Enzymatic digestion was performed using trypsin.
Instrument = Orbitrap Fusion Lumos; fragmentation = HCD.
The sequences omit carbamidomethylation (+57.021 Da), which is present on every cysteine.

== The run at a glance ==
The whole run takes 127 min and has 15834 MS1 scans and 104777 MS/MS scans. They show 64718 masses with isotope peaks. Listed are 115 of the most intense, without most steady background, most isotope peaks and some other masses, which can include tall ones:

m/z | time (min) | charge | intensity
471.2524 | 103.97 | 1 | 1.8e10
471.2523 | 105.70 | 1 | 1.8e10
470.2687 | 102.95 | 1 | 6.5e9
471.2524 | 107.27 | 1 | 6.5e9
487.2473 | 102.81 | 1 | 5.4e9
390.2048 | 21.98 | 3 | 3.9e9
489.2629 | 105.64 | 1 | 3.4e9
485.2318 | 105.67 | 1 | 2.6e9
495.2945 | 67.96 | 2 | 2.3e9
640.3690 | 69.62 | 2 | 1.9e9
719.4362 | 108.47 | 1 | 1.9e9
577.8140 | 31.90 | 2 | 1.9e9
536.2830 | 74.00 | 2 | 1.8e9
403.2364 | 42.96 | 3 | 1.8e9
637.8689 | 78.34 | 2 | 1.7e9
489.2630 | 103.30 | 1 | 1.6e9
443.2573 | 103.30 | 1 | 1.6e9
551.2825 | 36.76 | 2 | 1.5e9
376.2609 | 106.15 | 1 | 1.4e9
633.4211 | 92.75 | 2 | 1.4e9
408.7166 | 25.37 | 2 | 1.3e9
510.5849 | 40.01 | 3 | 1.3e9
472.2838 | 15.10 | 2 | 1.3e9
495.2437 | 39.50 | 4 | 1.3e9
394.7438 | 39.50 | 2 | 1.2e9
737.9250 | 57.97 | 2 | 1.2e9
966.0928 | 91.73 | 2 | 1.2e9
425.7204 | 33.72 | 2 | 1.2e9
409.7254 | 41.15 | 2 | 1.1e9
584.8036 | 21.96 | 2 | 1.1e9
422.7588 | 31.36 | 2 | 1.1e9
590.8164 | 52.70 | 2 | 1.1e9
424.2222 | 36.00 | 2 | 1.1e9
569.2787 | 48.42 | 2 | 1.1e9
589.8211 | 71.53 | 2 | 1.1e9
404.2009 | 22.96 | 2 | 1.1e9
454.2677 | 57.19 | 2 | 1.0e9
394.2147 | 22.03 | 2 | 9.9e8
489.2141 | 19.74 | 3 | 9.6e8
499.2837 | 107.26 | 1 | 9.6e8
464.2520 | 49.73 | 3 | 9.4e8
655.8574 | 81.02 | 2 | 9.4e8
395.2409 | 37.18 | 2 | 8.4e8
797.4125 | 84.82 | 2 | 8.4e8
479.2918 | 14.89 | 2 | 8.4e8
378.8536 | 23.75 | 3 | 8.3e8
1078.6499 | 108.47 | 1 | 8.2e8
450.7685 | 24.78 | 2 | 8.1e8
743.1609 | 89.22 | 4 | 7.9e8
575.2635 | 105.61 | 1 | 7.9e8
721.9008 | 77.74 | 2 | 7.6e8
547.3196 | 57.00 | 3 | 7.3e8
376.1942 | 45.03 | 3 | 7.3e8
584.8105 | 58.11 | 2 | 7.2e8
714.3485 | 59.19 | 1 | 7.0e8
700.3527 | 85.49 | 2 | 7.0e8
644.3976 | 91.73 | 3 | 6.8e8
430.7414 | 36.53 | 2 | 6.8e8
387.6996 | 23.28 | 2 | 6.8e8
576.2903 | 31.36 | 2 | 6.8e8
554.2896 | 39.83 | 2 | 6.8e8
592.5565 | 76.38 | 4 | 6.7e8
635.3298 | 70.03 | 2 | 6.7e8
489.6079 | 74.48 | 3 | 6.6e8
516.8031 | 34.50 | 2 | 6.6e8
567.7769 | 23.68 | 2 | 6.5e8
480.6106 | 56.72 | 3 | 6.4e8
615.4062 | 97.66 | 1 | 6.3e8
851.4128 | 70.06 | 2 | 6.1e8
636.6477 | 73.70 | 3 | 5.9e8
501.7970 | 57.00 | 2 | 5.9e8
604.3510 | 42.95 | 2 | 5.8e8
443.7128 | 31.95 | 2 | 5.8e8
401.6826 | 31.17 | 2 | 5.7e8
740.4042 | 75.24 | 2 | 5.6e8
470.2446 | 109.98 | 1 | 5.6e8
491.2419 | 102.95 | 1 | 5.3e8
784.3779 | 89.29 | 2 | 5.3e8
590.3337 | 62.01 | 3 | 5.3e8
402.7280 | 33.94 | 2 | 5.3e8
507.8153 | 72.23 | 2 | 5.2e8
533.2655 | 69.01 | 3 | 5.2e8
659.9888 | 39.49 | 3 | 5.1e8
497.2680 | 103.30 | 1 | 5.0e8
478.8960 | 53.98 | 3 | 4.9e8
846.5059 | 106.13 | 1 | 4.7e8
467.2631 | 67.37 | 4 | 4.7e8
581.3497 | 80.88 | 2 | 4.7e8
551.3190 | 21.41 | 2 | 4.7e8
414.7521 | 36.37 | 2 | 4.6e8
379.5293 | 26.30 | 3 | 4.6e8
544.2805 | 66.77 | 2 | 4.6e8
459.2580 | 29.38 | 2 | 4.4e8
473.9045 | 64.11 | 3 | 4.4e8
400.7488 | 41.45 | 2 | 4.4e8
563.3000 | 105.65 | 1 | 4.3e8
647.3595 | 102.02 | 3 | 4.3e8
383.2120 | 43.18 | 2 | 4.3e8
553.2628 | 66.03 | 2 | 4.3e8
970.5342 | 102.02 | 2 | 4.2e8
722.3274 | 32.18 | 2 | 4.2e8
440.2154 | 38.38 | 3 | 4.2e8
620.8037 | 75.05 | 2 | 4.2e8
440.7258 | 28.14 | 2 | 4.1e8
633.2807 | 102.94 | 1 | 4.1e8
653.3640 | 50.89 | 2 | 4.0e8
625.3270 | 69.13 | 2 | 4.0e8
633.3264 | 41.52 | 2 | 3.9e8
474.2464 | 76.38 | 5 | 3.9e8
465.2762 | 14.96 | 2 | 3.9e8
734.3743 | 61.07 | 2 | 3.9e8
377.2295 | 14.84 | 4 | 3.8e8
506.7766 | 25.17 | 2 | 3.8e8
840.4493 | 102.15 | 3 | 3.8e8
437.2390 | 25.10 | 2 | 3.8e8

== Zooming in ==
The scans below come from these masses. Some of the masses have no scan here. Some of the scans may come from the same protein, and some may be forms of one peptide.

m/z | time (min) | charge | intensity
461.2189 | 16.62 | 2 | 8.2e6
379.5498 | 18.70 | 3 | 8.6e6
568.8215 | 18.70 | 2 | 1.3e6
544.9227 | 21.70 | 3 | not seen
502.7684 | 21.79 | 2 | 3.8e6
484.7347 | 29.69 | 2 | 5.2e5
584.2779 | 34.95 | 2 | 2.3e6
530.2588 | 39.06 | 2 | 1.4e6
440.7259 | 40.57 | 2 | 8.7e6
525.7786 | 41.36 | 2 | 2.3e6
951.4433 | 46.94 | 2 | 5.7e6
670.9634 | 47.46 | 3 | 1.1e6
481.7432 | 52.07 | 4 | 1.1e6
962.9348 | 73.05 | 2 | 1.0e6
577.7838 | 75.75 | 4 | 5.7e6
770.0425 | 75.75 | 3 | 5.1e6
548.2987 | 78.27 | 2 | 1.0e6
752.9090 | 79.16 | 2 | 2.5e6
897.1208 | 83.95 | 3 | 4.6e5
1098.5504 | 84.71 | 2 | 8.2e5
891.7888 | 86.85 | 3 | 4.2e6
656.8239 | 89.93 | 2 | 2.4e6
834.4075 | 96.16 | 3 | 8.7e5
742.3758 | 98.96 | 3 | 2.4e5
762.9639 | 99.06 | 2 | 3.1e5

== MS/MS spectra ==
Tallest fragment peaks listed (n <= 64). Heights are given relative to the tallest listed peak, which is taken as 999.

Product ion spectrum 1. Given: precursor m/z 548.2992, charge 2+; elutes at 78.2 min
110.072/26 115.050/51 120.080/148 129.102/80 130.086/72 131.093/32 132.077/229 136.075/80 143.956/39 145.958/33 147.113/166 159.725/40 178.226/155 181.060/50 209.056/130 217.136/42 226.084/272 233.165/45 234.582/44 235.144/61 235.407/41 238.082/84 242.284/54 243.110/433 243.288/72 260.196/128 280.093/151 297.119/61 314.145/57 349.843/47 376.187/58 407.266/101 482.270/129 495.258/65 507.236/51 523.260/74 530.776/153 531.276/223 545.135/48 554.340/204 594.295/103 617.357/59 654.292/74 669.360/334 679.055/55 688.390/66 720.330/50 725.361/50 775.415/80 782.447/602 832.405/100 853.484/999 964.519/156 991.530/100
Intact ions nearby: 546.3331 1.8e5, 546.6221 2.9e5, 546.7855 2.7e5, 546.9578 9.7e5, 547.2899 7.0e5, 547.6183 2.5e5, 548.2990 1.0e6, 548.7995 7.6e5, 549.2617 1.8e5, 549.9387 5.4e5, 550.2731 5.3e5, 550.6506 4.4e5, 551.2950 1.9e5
Peptide: NQALDFFIK
Posterior probability: 0.99
Alternative assignments: nothing close
Peaks accounted for: y1 at 147.113; y2 at 260.196; y3 at 407.266; y4 at 554.340; y5 at 669.360; y6 at 782.447; y7 at 853.484; b2 at 243.110; b3 at 314.145; y1-H2O at 129.102; y1-NH3 at 130.086; y8-NH3 at 964.519; y8-H2O++ at 482.270; b2-NH3 at 226.084; b3-NH3 at 297.119; internal LDF at 376.187; F immonium at 120.080

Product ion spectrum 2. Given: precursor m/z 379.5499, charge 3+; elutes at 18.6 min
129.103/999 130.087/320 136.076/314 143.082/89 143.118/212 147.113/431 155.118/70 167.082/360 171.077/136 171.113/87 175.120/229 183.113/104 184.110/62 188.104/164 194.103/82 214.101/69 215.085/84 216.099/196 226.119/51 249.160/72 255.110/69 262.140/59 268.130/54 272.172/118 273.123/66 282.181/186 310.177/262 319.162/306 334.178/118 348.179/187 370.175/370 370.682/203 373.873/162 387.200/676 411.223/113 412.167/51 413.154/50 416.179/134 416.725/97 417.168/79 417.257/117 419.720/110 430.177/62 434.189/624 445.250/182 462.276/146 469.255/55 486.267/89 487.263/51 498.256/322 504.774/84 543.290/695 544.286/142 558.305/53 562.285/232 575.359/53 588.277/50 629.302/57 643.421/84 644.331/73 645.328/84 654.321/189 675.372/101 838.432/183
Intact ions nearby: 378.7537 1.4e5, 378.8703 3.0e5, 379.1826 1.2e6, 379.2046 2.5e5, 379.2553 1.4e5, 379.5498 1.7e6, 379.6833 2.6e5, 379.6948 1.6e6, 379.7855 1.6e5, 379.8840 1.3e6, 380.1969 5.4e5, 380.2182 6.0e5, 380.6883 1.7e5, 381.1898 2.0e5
Peptide: KAVYIKN[Deamidated]GDK
Posterior probability: 0.99
Alternative assignments: nothing close
Peaks accounted for: y1 at 147.113; y2 at 262.140; y3 at 319.162; y4 at 434.189; y5 at 562.285; y6 at 675.372; y7 at 838.432; y7++ at 419.720; y8++ at 469.255; y9++ at 504.774; b4 at 462.276; b5 at 575.359; y1-H2O at 129.103; y1-NH3 at 130.087; y4-H2O at 416.179; y4-NH3 at 417.168; b2-NH3 at 183.113; b3-NH3 at 282.181; b4-NH3 at 445.250; precursor-NH3+++ at 373.873; internal AVY at 334.178; Y immonium at 136.076

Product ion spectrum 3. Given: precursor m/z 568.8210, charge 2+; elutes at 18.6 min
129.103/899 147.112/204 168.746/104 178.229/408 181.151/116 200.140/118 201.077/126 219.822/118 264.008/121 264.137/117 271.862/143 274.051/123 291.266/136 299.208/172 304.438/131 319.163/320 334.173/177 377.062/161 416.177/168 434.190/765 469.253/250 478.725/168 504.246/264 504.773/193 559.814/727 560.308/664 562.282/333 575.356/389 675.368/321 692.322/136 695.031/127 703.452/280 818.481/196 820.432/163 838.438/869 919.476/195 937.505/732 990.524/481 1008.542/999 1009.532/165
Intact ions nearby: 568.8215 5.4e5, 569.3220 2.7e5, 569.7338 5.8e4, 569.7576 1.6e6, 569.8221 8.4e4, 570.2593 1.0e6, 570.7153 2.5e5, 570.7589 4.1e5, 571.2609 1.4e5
The same neutral mass as scan 2, at another charge and at about the same time. Recurring here: scan 2's y1, y3, y4, y5, y6, y7, y8++ and y9++.
Peptide: KAVYIKN[Deamidated]GDK
Posterior probability: 0.99
Alternative assignments: nothing close
Peaks accounted for: y1 at 147.112; y3 at 319.163; y4 at 434.190; y5 at 562.282; y6 at 675.368; y7 at 838.438; y8 at 937.505; y8++ at 469.253; y9 at 1008.542; y9++ at 504.773; b2 at 200.140; b3 at 299.208; b5 at 575.356; b6 at 703.452; b7 at 818.481; b9 at 990.524; y1-H2O at 129.103; y4-H2O at 416.177; y7-H2O at 820.432; precursor-H2O++ at 559.814; precursor-NH3++ at 560.308

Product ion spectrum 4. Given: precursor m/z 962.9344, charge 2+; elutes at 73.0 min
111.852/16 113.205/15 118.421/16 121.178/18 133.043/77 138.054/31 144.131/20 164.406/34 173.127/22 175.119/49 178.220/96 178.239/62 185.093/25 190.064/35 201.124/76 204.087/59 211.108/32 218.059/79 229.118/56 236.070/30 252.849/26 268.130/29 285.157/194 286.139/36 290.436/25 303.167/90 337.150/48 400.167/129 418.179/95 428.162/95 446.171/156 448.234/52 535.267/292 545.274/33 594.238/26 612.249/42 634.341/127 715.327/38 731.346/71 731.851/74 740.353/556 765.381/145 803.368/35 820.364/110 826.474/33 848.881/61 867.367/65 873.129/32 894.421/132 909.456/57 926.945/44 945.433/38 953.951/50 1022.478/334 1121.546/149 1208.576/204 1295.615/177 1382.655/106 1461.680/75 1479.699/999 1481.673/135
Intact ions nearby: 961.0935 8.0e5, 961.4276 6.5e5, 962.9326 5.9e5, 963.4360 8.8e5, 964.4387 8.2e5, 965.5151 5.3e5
Peptide: EVGCPSSSVQEMVSCLR
Posterior probability: 0.99
Alternative assignments: nothing close
Peaks accounted for: y1 at 175.119; y3 at 448.234; y4 at 535.267; y5 at 634.341; y6 at 765.381; y7 at 894.421; y8 at 1022.478; y9 at 1121.546; y10 at 1208.576; y11 at 1295.615; y12 at 1382.655; y13 at 1479.699; y13++ at 740.353; y14++ at 820.364; y15++ at 848.881; b2 at 229.118; b3 at 286.139; b4 at 446.171; y13-H2O at 1461.680; y13-H2O++ at 731.346; y13-NH3++ at 731.851; b2-H2O at 211.108; b3-H2O at 268.130; b4-H2O at 428.162; b6-H2O at 612.249; a2 at 201.124; a4 at 418.179; internal PS at 185.093; internal GC-CO at 190.064; internal GC at 218.059; C(cam) immonium at 133.043

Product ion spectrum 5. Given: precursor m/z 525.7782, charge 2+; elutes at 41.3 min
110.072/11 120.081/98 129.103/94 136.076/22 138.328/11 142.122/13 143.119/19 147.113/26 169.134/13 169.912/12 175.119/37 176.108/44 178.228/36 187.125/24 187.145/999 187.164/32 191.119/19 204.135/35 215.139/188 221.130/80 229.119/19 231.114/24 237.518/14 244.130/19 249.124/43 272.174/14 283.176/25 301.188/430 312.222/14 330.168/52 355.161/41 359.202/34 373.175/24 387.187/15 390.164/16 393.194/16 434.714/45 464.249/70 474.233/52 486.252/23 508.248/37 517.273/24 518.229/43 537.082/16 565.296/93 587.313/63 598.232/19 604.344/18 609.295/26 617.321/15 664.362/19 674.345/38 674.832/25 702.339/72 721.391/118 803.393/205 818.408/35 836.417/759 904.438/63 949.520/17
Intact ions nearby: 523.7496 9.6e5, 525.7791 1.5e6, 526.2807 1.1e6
Peptide: TIDGVTYPGK
Posterior probability: 0.99
Alternative assignments: nothing close
Peaks accounted for: y1 at 147.113; y2 at 204.135; y3 at 301.188; y4 at 464.249; y5 at 565.296; y6 at 664.362; y7 at 721.391; y8 at 836.417; b2 at 215.139; b3 at 330.168; b4 at 387.187; b5 at 486.252; b6 at 587.313; b9 at 904.438; y1-H2O at 129.103; y3-H2O at 283.176; y8-H2O at 818.408; a2 at 187.145; precursor-NH3++ at 517.273; internal ID at 229.119; internal DGVT at 373.175; Y immonium at 136.076

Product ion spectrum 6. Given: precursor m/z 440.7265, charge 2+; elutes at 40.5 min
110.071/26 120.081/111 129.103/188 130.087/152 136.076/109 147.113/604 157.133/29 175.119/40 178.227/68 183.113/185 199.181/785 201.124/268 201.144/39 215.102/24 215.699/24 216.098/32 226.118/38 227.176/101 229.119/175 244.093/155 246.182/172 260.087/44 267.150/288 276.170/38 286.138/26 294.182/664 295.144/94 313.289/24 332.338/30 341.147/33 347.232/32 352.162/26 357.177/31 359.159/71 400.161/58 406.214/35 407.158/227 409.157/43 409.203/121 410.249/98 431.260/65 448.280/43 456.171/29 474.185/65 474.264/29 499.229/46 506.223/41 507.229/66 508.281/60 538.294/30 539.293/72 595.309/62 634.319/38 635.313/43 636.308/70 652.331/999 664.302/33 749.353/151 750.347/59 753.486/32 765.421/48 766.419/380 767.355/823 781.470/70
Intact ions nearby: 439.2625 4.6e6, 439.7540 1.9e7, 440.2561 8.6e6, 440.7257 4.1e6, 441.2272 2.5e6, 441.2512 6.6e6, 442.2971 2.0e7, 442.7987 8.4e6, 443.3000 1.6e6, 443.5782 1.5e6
Peptide: LDGSFDVK
Posterior probability: 0.99
Alternative assignments: nothing close
Peaks accounted for: y1 at 147.113; y2 at 246.182; y4 at 508.281; y5 at 595.309; y6 at 652.331; y7 at 767.355; b2 at 229.119; b3 at 286.138; y1-H2O at 129.103; y1-NH3 at 130.087; y6-H2O at 634.319; y6-NH3 at 635.313; y7-H2O at 749.353; a2 at 201.124; internal DV at 215.102; internal DGS at 260.087; internal DGSF at 407.158; F immonium at 120.081

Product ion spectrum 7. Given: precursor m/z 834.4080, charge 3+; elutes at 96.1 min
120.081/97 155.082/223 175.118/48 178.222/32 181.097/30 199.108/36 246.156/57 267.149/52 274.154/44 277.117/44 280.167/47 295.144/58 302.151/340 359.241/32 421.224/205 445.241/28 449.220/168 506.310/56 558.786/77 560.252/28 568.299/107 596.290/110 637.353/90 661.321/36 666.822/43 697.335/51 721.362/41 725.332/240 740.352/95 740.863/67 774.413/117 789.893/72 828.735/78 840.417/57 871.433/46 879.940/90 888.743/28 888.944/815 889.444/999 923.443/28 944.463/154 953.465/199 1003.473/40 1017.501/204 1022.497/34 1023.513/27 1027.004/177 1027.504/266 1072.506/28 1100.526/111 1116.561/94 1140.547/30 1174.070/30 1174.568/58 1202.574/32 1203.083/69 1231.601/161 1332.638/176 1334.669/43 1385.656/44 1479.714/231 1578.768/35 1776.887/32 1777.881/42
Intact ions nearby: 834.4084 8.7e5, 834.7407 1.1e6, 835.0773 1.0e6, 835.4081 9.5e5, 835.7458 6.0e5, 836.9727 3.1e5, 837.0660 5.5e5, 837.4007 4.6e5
Peptide: PGFFFEPTVFTDVQDHMFIAR
Posterior probability: 0.99
Alternative assignments: nothing close
Peaks accounted for: y1 at 175.118; y2 at 246.156; y3 at 359.241; y4 at 506.310; y5 at 637.353; y6 at 774.413; y7 at 889.444; y8 at 1017.501; y9 at 1116.561; y9++ at 558.786; y10 at 1231.601; y11 at 1332.638; y11++ at 666.822; y12 at 1479.714; y12++ at 740.352; y13 at 1578.768; y13++ at 789.893; y14++ at 840.417; y15 at 1776.887; y15++ at 888.944; y16++ at 953.465; y17++ at 1027.004; y18++ at 1100.526; y19++ at 1174.070; y20++ at 1202.574; b2 at 155.082; b3 at 302.151; b4 at 449.220; b5 at 596.290; b6 at 725.332; b8 at 923.443; b9 at 1022.497; b12 at 1385.656; y7-H2O at 871.433; y15-H2O++ at 879.940; y16-H2O++ at 944.463; a3 at 274.154; a4 at 421.224; a6 at 697.335; precursor-NH3+++ at 828.735; internal PT-H2O at 181.097; internal PT at 199.108; internal FF-CO at 267.149; internal FE at 277.117; internal FF at 295.144; internal PTVFTD at 661.321; F immonium at 120.081; y17++ iso1 at 1027.504; y19++ iso1 at 1174.568; y20++ iso1 at 1203.083; y15 iso1 at 1777.881

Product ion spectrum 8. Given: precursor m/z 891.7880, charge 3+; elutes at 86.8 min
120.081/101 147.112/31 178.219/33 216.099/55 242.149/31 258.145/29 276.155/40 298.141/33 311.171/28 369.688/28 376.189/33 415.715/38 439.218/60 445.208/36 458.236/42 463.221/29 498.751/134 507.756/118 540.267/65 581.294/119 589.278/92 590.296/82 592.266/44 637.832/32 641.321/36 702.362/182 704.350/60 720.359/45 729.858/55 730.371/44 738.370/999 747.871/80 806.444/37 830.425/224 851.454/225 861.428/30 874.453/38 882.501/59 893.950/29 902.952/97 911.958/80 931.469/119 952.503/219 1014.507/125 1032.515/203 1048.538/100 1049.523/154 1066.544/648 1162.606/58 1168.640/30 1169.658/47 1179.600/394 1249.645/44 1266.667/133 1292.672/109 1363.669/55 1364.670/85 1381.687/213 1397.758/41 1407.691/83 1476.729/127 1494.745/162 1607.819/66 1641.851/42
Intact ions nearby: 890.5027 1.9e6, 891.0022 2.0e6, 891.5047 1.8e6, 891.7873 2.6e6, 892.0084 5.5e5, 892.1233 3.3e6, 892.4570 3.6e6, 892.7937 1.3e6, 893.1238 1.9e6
Peptide: SRDVMLQTTFLDSINTLPTTYEK
Posterior probability: 0.99
Alternative assignments: nothing close
Peaks accounted for: y1 at 147.112; y2 at 276.155; y3 at 439.218; y4 at 540.267; y5 at 641.321; y6 at 738.370; y6++ at 369.688; y7 at 851.454; y8 at 952.503; y9 at 1066.544; y11 at 1266.667; y12 at 1381.687; y14 at 1641.851; b4 at 458.236; b5 at 589.278; b6 at 702.362; b7 at 830.425; b7++ at 415.715; b8 at 931.469; b9 at 1032.515; b10 at 1179.600; b10++ at 590.296; b11 at 1292.672; b12 at 1407.691; b12++ at 704.350; b13 at 1494.745; b13++ at 747.871; b14 at 1607.819; b15++ at 861.428; b16++ at 911.958; y2-H2O at 258.145; y6-H2O at 720.359; y9-H2O at 1048.538; y9-NH3 at 1049.523; y10-NH3 at 1162.606; y11-NH3 at 1249.645; y12-H2O at 1363.669; y12-NH3 at 1364.670; b9-H2O at 1014.507; b9-H2O++ at 507.756; b10-H2O++ at 581.294; b11-H2O++ at 637.832; b13-H2O at 1476.729; b16-H2O++ at 902.952; internal NT at 216.099; internal LQ at 242.149; internal FLD at 376.189; internal FLDS at 463.221; internal PTTYE at 592.266; F immonium at 120.081

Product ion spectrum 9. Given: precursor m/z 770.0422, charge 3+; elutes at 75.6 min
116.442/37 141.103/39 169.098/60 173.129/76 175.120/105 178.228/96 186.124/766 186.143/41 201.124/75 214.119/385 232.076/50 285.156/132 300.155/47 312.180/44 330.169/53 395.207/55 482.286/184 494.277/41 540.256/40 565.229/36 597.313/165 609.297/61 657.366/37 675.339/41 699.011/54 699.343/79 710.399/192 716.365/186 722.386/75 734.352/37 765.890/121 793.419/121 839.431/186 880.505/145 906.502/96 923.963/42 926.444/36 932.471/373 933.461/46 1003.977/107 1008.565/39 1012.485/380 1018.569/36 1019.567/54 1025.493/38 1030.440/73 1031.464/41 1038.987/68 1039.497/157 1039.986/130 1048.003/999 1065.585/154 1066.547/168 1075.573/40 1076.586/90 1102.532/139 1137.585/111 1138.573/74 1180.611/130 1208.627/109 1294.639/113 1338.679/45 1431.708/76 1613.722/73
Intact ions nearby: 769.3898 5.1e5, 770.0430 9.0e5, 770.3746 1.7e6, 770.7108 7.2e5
Peptide: NVACWFVHNN[Deamidated]GQGLIDGIHR
Posterior probability: 0.98
Alternative assignments: nothing close
Peaks accounted for: y1 at 175.120; y2 at 312.180; y4 at 482.286; y5 at 597.313; y6 at 710.399; y8 at 880.505; y9 at 1008.565; y10 at 1065.585; y11 at 1180.611; y13 at 1431.708; y13++ at 716.365; y14++ at 765.890; y15++ at 839.431; y16++ at 932.471; y17++ at 1012.485; y18++ at 1048.003; b2 at 214.119; b3 at 285.156; y16-NH3++ at 923.963; y17-NH3++ at 1003.977; y18-NH3++ at 1039.497; a2 at 186.124; internal AC at 232.076; internal ACWF at 565.229

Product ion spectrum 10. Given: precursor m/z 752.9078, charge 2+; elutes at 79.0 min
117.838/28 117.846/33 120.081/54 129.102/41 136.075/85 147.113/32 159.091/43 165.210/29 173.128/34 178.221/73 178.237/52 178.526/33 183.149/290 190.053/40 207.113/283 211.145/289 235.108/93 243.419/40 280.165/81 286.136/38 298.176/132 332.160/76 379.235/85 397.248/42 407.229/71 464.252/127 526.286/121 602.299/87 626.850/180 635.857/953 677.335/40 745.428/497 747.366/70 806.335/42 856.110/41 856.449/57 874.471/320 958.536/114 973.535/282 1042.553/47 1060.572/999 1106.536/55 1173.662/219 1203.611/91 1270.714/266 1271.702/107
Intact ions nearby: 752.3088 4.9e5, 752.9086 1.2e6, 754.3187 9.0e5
Peptide: SFPLSVEPALGPYK
Posterior probability: 0.99
Alternative assignments: nothing close
Peaks accounted for: y1 at 147.113; y3 at 407.229; y4 at 464.252; y7 at 745.428; y8 at 874.471; y9 at 973.535; y10 at 1060.572; y11 at 1173.662; y12 at 1270.714; y12++ at 635.857; b2 at 235.108; b3 at 332.160; y1-H2O at 129.102; y8-H2O at 856.449; y10-H2O at 1042.553; y12-H2O++ at 626.850; a2 at 207.113; internal PL-CO at 183.149; internal PL at 211.145; internal PLS-H2O at 280.165; internal PLS at 298.176; internal PLSV at 397.248; internal PLSVE at 526.286; F immonium at 120.081; Y immonium at 136.075

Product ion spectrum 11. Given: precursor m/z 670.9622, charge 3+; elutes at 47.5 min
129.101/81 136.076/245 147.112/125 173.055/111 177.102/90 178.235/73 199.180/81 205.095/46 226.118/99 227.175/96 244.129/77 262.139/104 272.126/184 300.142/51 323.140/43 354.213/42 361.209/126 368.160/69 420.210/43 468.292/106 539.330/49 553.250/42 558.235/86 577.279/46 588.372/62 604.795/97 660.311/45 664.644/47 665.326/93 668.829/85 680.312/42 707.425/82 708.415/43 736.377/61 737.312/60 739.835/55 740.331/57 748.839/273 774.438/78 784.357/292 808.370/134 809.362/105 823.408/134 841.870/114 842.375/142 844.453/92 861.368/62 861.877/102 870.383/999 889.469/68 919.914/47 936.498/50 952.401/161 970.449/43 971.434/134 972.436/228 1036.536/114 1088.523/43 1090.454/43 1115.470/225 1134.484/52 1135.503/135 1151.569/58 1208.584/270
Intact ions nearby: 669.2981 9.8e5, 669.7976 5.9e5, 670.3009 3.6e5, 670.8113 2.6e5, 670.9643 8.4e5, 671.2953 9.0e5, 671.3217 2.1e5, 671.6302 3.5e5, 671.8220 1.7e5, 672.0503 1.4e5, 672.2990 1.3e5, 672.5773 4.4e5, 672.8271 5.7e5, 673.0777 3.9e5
Peptide: DGVGDACQGDFDADKVVDK
Posterior probability: 0.99
Alternative assignments: nothing close
Peaks accounted for: y1 at 147.112; y2 at 262.139; y3 at 361.209; y5 at 588.372; y7 at 774.438; y8 at 889.469; y9 at 1036.536; y10 at 1151.569; y11 at 1208.584; y11++ at 604.795; y12++ at 668.829; y13++ at 748.839; y14++ at 784.357; y15++ at 841.870; y16++ at 870.383; y17++ at 919.914; b2 at 173.055; b3 at 272.126; y1-H2O at 129.101; y12-NH3++ at 660.311; y13-H2O++ at 739.835; y13-NH3++ at 740.331; y16-H2O++ at 861.368; y16-NH3++ at 861.877; a3 at 244.129; y15++ iso1 at 842.375
Probable second peptide in the scan: ILYSQCGDVMR (2+), giving b2 at 227.175; y5 at 577.279; y6 at 737.312; y8 at 952.401; y9 at 1115.470

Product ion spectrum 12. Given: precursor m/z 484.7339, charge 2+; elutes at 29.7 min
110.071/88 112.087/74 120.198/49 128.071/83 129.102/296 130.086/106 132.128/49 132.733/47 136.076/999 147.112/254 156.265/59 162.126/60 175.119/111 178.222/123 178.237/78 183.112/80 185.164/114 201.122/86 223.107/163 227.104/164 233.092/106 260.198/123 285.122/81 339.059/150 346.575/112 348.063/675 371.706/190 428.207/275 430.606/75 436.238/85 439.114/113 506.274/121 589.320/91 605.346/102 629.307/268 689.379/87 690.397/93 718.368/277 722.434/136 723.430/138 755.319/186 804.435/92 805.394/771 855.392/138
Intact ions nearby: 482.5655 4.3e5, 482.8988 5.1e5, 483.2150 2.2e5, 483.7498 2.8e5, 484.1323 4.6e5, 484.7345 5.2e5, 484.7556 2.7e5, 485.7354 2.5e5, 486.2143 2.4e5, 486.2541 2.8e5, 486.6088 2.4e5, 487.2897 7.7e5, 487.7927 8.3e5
Peptide: YSEEAELK
Posterior probability: 0.98
Alternative assignments: nothing close
Peaks accounted for: y1 at 147.112; y2 at 260.198; y5 at 589.320; y6 at 718.368; y7 at 805.394; y1-H2O at 129.102; y1-NH3 at 130.086; b2-H2O at 233.092; a2 at 223.107; Y immonium at 136.076

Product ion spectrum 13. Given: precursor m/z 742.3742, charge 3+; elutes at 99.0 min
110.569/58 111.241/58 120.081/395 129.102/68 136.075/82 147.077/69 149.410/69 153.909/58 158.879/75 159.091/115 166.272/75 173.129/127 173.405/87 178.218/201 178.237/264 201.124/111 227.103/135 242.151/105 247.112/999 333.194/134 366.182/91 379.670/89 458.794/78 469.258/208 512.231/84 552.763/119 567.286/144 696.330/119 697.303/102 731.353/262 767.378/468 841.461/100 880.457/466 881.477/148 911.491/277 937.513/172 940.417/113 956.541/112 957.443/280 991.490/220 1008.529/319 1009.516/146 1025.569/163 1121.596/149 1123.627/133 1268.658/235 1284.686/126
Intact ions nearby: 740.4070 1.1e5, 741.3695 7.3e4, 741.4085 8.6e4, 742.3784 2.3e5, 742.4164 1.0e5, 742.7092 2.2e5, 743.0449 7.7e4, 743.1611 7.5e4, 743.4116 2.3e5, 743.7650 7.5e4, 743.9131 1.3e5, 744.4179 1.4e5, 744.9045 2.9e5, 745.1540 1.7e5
Peptide: QFINNNPEFLQLAESFWK
Posterior probability: 0.99
Alternative assignments: nothing close
Peaks accounted for: y2 at 333.194; y4 at 567.286; y5 at 696.330; y6 at 767.378; y7 at 880.457; y8 at 1008.529; y9 at 1121.596; y10 at 1268.658; b6 at 731.353; b8 at 957.443; y1-H2O at 129.102; y8-NH3 at 991.490; b8-NH3 at 940.417; internal PE at 227.103; internal LQ at 242.151; F immonium at 120.081; W immonium at 159.091

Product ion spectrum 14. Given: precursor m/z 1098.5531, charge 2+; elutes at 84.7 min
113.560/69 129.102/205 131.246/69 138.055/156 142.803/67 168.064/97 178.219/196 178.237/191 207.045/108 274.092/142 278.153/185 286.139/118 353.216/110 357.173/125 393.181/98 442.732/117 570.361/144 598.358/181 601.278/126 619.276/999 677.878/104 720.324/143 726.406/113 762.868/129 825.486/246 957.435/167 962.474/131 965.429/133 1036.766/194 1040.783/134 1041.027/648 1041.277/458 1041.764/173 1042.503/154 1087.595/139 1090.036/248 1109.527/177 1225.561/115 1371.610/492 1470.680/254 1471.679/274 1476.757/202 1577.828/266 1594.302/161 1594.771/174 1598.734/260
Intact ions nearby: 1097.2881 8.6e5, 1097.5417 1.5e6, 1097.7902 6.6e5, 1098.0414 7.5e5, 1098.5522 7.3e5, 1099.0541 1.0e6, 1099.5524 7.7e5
Peptide: IKENIQVFDFELTPEDMK
Posterior probability: 0.90
Alternative assignments: nothing close
Peaks accounted for: y2 at 278.153; y3 at 393.181; y5 at 619.276; y6 at 720.324; y9 at 1109.527; y11 at 1371.610; y12 at 1470.680; y13 at 1598.734; b5 at 598.358; b6 at 726.406; b7 at 825.486; b9 at 1087.595; b12 at 1476.757; b13 at 1577.828; y1-H2O at 129.102; b3-H2O at 353.216; a5 at 570.361; precursor-NH3++ at 1090.036; y12 iso1 at 1471.679

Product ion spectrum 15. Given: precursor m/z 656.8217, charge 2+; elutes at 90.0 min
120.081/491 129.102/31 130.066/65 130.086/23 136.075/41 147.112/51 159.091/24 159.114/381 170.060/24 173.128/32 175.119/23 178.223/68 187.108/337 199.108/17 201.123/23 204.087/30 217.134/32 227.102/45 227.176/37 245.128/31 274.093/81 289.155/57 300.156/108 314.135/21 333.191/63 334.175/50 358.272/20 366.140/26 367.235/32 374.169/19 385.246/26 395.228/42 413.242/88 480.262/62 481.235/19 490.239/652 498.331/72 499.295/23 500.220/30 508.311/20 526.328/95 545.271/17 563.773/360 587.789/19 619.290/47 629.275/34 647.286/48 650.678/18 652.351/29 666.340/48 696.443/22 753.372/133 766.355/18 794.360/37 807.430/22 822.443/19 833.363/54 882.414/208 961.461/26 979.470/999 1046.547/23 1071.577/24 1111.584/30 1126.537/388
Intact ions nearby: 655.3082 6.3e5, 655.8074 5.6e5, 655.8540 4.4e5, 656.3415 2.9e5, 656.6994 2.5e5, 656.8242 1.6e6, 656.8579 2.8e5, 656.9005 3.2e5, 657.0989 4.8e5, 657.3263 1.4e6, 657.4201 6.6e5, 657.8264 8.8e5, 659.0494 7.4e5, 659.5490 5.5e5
Peptide: SVFPESWFWK
Posterior probability: 0.99
Alternative assignments: nothing close
Peaks accounted for: y1 at 147.112; y2 at 333.191; y3 at 480.262; y4 at 666.340; y5 at 753.372; y6 at 882.414; y7 at 979.470; y7++ at 490.239; y8 at 1126.537; y8++ at 563.773; b2 at 187.108; b3 at 334.175; y1-H2O at 129.102; y1-NH3 at 130.086; y7-H2O at 961.461; y7-H2O++ at 481.235; a2 at 159.114; internal PE-CO at 199.108; internal FP-CO at 217.134; internal PE at 227.102; internal FP at 245.128; internal PES at 314.135; internal FPE at 374.169; internal PESWF at 647.286; internal PESWFW at 833.363; F immonium at 120.081; W immonium at 159.091

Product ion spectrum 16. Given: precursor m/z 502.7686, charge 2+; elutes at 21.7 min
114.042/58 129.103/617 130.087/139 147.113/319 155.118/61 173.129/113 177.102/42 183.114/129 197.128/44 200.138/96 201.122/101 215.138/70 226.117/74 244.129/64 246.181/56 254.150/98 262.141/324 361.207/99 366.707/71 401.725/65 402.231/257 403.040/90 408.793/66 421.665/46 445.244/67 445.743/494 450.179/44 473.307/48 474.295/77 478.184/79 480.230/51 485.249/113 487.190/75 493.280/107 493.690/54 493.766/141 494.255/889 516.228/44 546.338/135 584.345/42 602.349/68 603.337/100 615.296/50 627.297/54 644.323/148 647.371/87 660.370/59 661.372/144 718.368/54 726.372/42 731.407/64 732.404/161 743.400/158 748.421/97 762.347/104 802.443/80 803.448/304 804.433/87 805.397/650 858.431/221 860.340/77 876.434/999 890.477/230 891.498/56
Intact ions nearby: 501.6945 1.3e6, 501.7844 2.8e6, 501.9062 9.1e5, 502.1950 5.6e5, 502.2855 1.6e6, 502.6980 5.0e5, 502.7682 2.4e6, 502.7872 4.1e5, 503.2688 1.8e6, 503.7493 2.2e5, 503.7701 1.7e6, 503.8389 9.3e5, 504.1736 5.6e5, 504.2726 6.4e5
Peptide: KASDELVDK
Posterior probability: 0.99
Alternative assignments: nothing close
Peaks accounted for: y1 at 147.113; y2 at 262.141; y3 at 361.207; y4 at 474.295; y5 at 603.337; y6 at 718.368; y7 at 805.397; y8 at 876.434; b2 at 200.138; b6 at 644.323; b7 at 743.400; b8 at 858.431; y1-H2O at 129.103; y1-NH3 at 130.087; y2-H2O at 244.129; b2-NH3 at 183.114; b6-NH3 at 627.297; b7-NH3 at 726.372; precursor-H2O++ at 493.766; precursor-NH3++ at 494.255

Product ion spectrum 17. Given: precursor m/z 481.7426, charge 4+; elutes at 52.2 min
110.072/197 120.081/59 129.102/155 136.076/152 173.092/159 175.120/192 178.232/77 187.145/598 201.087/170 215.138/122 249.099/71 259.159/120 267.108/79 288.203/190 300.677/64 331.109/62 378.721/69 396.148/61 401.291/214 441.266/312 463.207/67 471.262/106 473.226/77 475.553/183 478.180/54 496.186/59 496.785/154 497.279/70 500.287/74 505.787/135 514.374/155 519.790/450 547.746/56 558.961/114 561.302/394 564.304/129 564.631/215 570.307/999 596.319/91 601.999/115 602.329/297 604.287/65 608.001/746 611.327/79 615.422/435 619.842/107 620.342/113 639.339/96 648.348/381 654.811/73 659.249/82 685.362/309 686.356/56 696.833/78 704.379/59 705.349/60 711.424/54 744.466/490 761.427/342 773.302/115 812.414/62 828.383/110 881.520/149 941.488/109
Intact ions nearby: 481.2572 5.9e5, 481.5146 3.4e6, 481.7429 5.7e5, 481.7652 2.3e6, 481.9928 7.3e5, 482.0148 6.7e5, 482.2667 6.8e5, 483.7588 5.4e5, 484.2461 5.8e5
Peptide: CTSFYNLPTEHASLRK
Posterior probability: 0.90
Alternative assignments: nothing close
Peaks accounted for: y6 at 711.424; y8++ at 471.262; y9++ at 519.790; b4 at 496.186; b5 at 659.249; y1-H2O at 129.102; b3-H2O at 331.109; b4-H2O at 478.180; H immonium at 110.072; F immonium at 120.081; Y immonium at 136.076
Probable second peptide in the scan: TLREQGVEEHETLLLR (4+), giving y1 at 175.120; b2 at 215.138; y2 at 288.203; y4 at 514.374; y5 at 615.422; b6 at 685.362; y6 at 744.466; y7 at 881.520

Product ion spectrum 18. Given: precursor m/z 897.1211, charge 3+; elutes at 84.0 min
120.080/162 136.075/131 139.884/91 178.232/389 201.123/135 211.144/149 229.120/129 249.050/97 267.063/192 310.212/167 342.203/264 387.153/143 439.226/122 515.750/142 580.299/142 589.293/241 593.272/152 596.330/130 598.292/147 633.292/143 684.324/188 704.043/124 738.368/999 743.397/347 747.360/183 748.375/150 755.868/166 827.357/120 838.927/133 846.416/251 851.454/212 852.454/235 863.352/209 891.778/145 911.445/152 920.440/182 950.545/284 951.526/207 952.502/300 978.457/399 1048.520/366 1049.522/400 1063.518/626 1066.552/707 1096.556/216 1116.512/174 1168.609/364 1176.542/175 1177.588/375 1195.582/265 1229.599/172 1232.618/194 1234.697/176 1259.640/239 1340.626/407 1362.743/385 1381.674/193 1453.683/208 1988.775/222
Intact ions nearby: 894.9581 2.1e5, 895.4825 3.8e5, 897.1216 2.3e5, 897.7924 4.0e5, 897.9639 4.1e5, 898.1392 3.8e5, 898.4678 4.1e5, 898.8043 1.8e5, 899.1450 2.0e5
Relative to scan 8, the neutral mass is about 16.00 Da heavier. The peaks in common include that scan's y3, y6, y7, y8, y9 and y12. Shifted by that mass, divided by the ion's charge: that scan's b7 to 846.416, b9 to 1048.520, b10 to 1195.582, b10++ to 598.292, b13++ to 755.868.
Peptide: SRDVM[Oxidation]LQTTFLDSINTLPTTYEK
Posterior probability: 0.90
Alternative assignments: nothing close
Peaks accounted for: y3 at 439.226; y6 at 738.368; y7 at 851.454; y8 at 952.502; y9 at 1066.552; y12 at 1381.674; b7 at 846.416; b9 at 1048.520; b10 at 1195.582; b10++ at 598.292; b13++ at 755.868; y9-NH3 at 1049.522; b9-H2O++ at 515.750; b10-H2O at 1177.588; b10-H2O++ at 589.293; b13-NH3++ at 747.360; b16-NH3++ at 911.445; F immonium at 120.080; Y immonium at 136.075

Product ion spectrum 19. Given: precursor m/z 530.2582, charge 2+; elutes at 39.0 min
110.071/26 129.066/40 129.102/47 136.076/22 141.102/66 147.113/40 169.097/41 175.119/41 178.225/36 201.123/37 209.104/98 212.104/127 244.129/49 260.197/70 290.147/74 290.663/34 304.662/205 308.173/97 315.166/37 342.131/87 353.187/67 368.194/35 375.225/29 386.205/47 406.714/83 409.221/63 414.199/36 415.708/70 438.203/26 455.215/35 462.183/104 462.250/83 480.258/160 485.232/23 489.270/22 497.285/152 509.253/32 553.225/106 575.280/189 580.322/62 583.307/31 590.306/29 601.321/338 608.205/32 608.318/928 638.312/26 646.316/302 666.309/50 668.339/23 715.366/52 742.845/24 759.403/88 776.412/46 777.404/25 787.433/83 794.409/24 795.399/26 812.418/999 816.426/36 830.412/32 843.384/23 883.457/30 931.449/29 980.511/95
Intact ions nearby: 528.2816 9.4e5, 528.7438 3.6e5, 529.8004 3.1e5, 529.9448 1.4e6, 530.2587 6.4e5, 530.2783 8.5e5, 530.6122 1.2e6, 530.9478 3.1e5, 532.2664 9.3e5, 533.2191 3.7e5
Peptide: AGN[Deamidated]GLALGDDR
Posterior probability: 0.90
Alternative assignments: nothing close
Peaks accounted for: y1 at 175.119; y2 at 290.147; y5 at 575.280; y6 at 646.316; y7 at 759.403; y8 at 816.426; y9 at 931.449; b2 at 129.066; b5 at 414.199; b6 at 485.232; b8-NH3 at 638.312; a5 at 386.205

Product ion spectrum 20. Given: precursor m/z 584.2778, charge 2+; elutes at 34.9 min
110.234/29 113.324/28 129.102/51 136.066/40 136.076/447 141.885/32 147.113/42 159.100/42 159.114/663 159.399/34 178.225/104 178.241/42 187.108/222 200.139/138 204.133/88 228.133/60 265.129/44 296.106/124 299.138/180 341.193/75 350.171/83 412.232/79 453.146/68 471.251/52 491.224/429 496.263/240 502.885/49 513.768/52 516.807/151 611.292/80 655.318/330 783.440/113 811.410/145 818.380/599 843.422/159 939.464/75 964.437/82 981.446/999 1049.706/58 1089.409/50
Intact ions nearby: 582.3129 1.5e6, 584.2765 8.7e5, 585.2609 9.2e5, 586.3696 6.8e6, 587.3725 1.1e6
Peptide: SVYYNEAHGK
Posterior probability: 0.99
Alternative assignments: nothing close
Peaks accounted for: y1 at 147.113; y2 at 204.133; y3 at 341.193; y4 at 412.232; y6 at 655.318; y7 at 818.380; y8 at 981.446; y8++ at 491.224; b2 at 187.108; b3 at 350.171; y1-H2O at 129.102; a2 at 159.114; Y immonium at 136.076

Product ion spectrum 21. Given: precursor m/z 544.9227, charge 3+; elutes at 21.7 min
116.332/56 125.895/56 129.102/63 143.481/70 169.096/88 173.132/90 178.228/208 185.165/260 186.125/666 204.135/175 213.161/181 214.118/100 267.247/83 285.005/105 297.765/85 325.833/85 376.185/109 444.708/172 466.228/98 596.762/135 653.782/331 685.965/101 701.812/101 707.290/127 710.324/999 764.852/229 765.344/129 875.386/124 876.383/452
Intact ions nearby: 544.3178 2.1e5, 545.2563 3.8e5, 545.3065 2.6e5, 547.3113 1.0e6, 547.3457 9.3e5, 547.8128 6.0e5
Peptide: NVLNNDQKDTDGDGK
Posterior probability: 0.90
Alternative assignments: nothing close
Peaks accounted for: y2 at 204.135; y4 at 376.185; y7 at 707.290; y11++ at 596.762; y12++ at 653.782; y13++ at 710.324; b2 at 214.118; y1-H2O at 129.102; y13-NH3++ at 701.812; a2 at 186.125; internal VL-CO at 185.165; internal VL at 213.161

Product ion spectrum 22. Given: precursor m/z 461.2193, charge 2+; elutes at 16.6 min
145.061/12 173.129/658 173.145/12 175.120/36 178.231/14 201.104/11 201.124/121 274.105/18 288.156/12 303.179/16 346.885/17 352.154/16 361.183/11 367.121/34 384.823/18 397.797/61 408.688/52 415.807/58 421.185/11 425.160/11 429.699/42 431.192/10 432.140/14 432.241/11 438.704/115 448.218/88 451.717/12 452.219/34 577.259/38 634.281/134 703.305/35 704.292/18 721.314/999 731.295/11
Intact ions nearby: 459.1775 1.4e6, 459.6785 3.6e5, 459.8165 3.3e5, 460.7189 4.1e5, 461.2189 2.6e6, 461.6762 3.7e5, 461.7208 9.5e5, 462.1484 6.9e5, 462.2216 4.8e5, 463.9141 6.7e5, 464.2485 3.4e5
Peptide: SISGESGER
Posterior probability: 0.99
Alternative assignments: nothing close
Peaks accounted for: y1 at 175.120; y3 at 361.183; y4 at 448.218; y5 at 577.259; y6 at 634.281; y7 at 721.314; b2 at 201.124; b3 at 288.156; y4-NH3 at 431.192; y7-H2O at 703.305; y7-NH3 at 704.292; y7-H2O++ at 352.154; a2 at 173.129; precursor-H2O++ at 452.219; internal SG at 145.061; internal SGE at 274.105

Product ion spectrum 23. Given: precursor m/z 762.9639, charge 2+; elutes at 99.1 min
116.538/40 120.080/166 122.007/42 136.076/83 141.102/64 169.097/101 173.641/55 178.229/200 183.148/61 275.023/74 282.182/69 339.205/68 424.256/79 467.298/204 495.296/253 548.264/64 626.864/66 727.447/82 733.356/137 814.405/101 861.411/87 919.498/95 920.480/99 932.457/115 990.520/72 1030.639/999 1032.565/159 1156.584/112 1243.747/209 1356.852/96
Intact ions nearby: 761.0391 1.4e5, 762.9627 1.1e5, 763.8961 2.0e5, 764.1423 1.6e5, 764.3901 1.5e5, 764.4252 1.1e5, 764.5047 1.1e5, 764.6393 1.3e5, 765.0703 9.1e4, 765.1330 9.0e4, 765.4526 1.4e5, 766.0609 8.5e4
Peptide: APLGGVPGLVLLFSGK
Posterior probability: 0.90
Alternative assignments: nothing close
Peaks accounted for: y9++ at 467.298; y10 at 1030.639; y13 at 1243.747; y15++ at 727.447; b2 at 169.097; b3 at 282.182; b4 at 339.205; b6 at 495.296; a2 at 141.102; internal PLGGV at 424.256; F immonium at 120.080

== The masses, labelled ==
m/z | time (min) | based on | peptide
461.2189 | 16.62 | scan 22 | SISGESGER
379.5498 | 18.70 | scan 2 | KAVYIKN[Deamidated]GDK
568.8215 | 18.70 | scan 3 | KAVYIKN[Deamidated]GDK
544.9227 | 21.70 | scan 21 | NVLNNDQKDTDGDGK
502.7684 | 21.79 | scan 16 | KASDELVDK
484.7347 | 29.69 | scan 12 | YSEEAELK
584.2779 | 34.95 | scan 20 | SVYYNEAHGK
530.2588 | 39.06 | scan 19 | AGN[Deamidated]GLALGDDR
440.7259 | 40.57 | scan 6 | LDGSFDVK
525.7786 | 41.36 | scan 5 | TIDGVTYPGK
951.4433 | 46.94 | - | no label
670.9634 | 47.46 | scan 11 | DGVGDACQGDFDADKVVDK
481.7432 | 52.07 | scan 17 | CTSFYNLPTEHASLRK
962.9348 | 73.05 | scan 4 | EVGCPSSSVQEMVSCLR
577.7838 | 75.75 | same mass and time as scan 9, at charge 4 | NVACWFVHNN[Deamidated]GQGLIDGIHR
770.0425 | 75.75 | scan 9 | NVACWFVHNN[Deamidated]GQGLIDGIHR
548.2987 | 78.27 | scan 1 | NQALDFFIK
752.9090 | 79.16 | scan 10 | SFPLSVEPALGPYK
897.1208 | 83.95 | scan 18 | SRDVM[Oxidation]LQTTFLDSINTLPTTYEK
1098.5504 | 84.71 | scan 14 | IKENIQVFDFELTPEDMK
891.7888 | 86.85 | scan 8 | SRDVMLQTTFLDSINTLPTTYEK
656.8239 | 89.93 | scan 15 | SVFPESWFWK
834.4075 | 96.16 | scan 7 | PGFFFEPTVFTDVQDHMFIAR
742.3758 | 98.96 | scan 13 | QFINNNPEFLQLAESFWK
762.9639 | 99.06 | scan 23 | APLGGVPGLVLLFSGK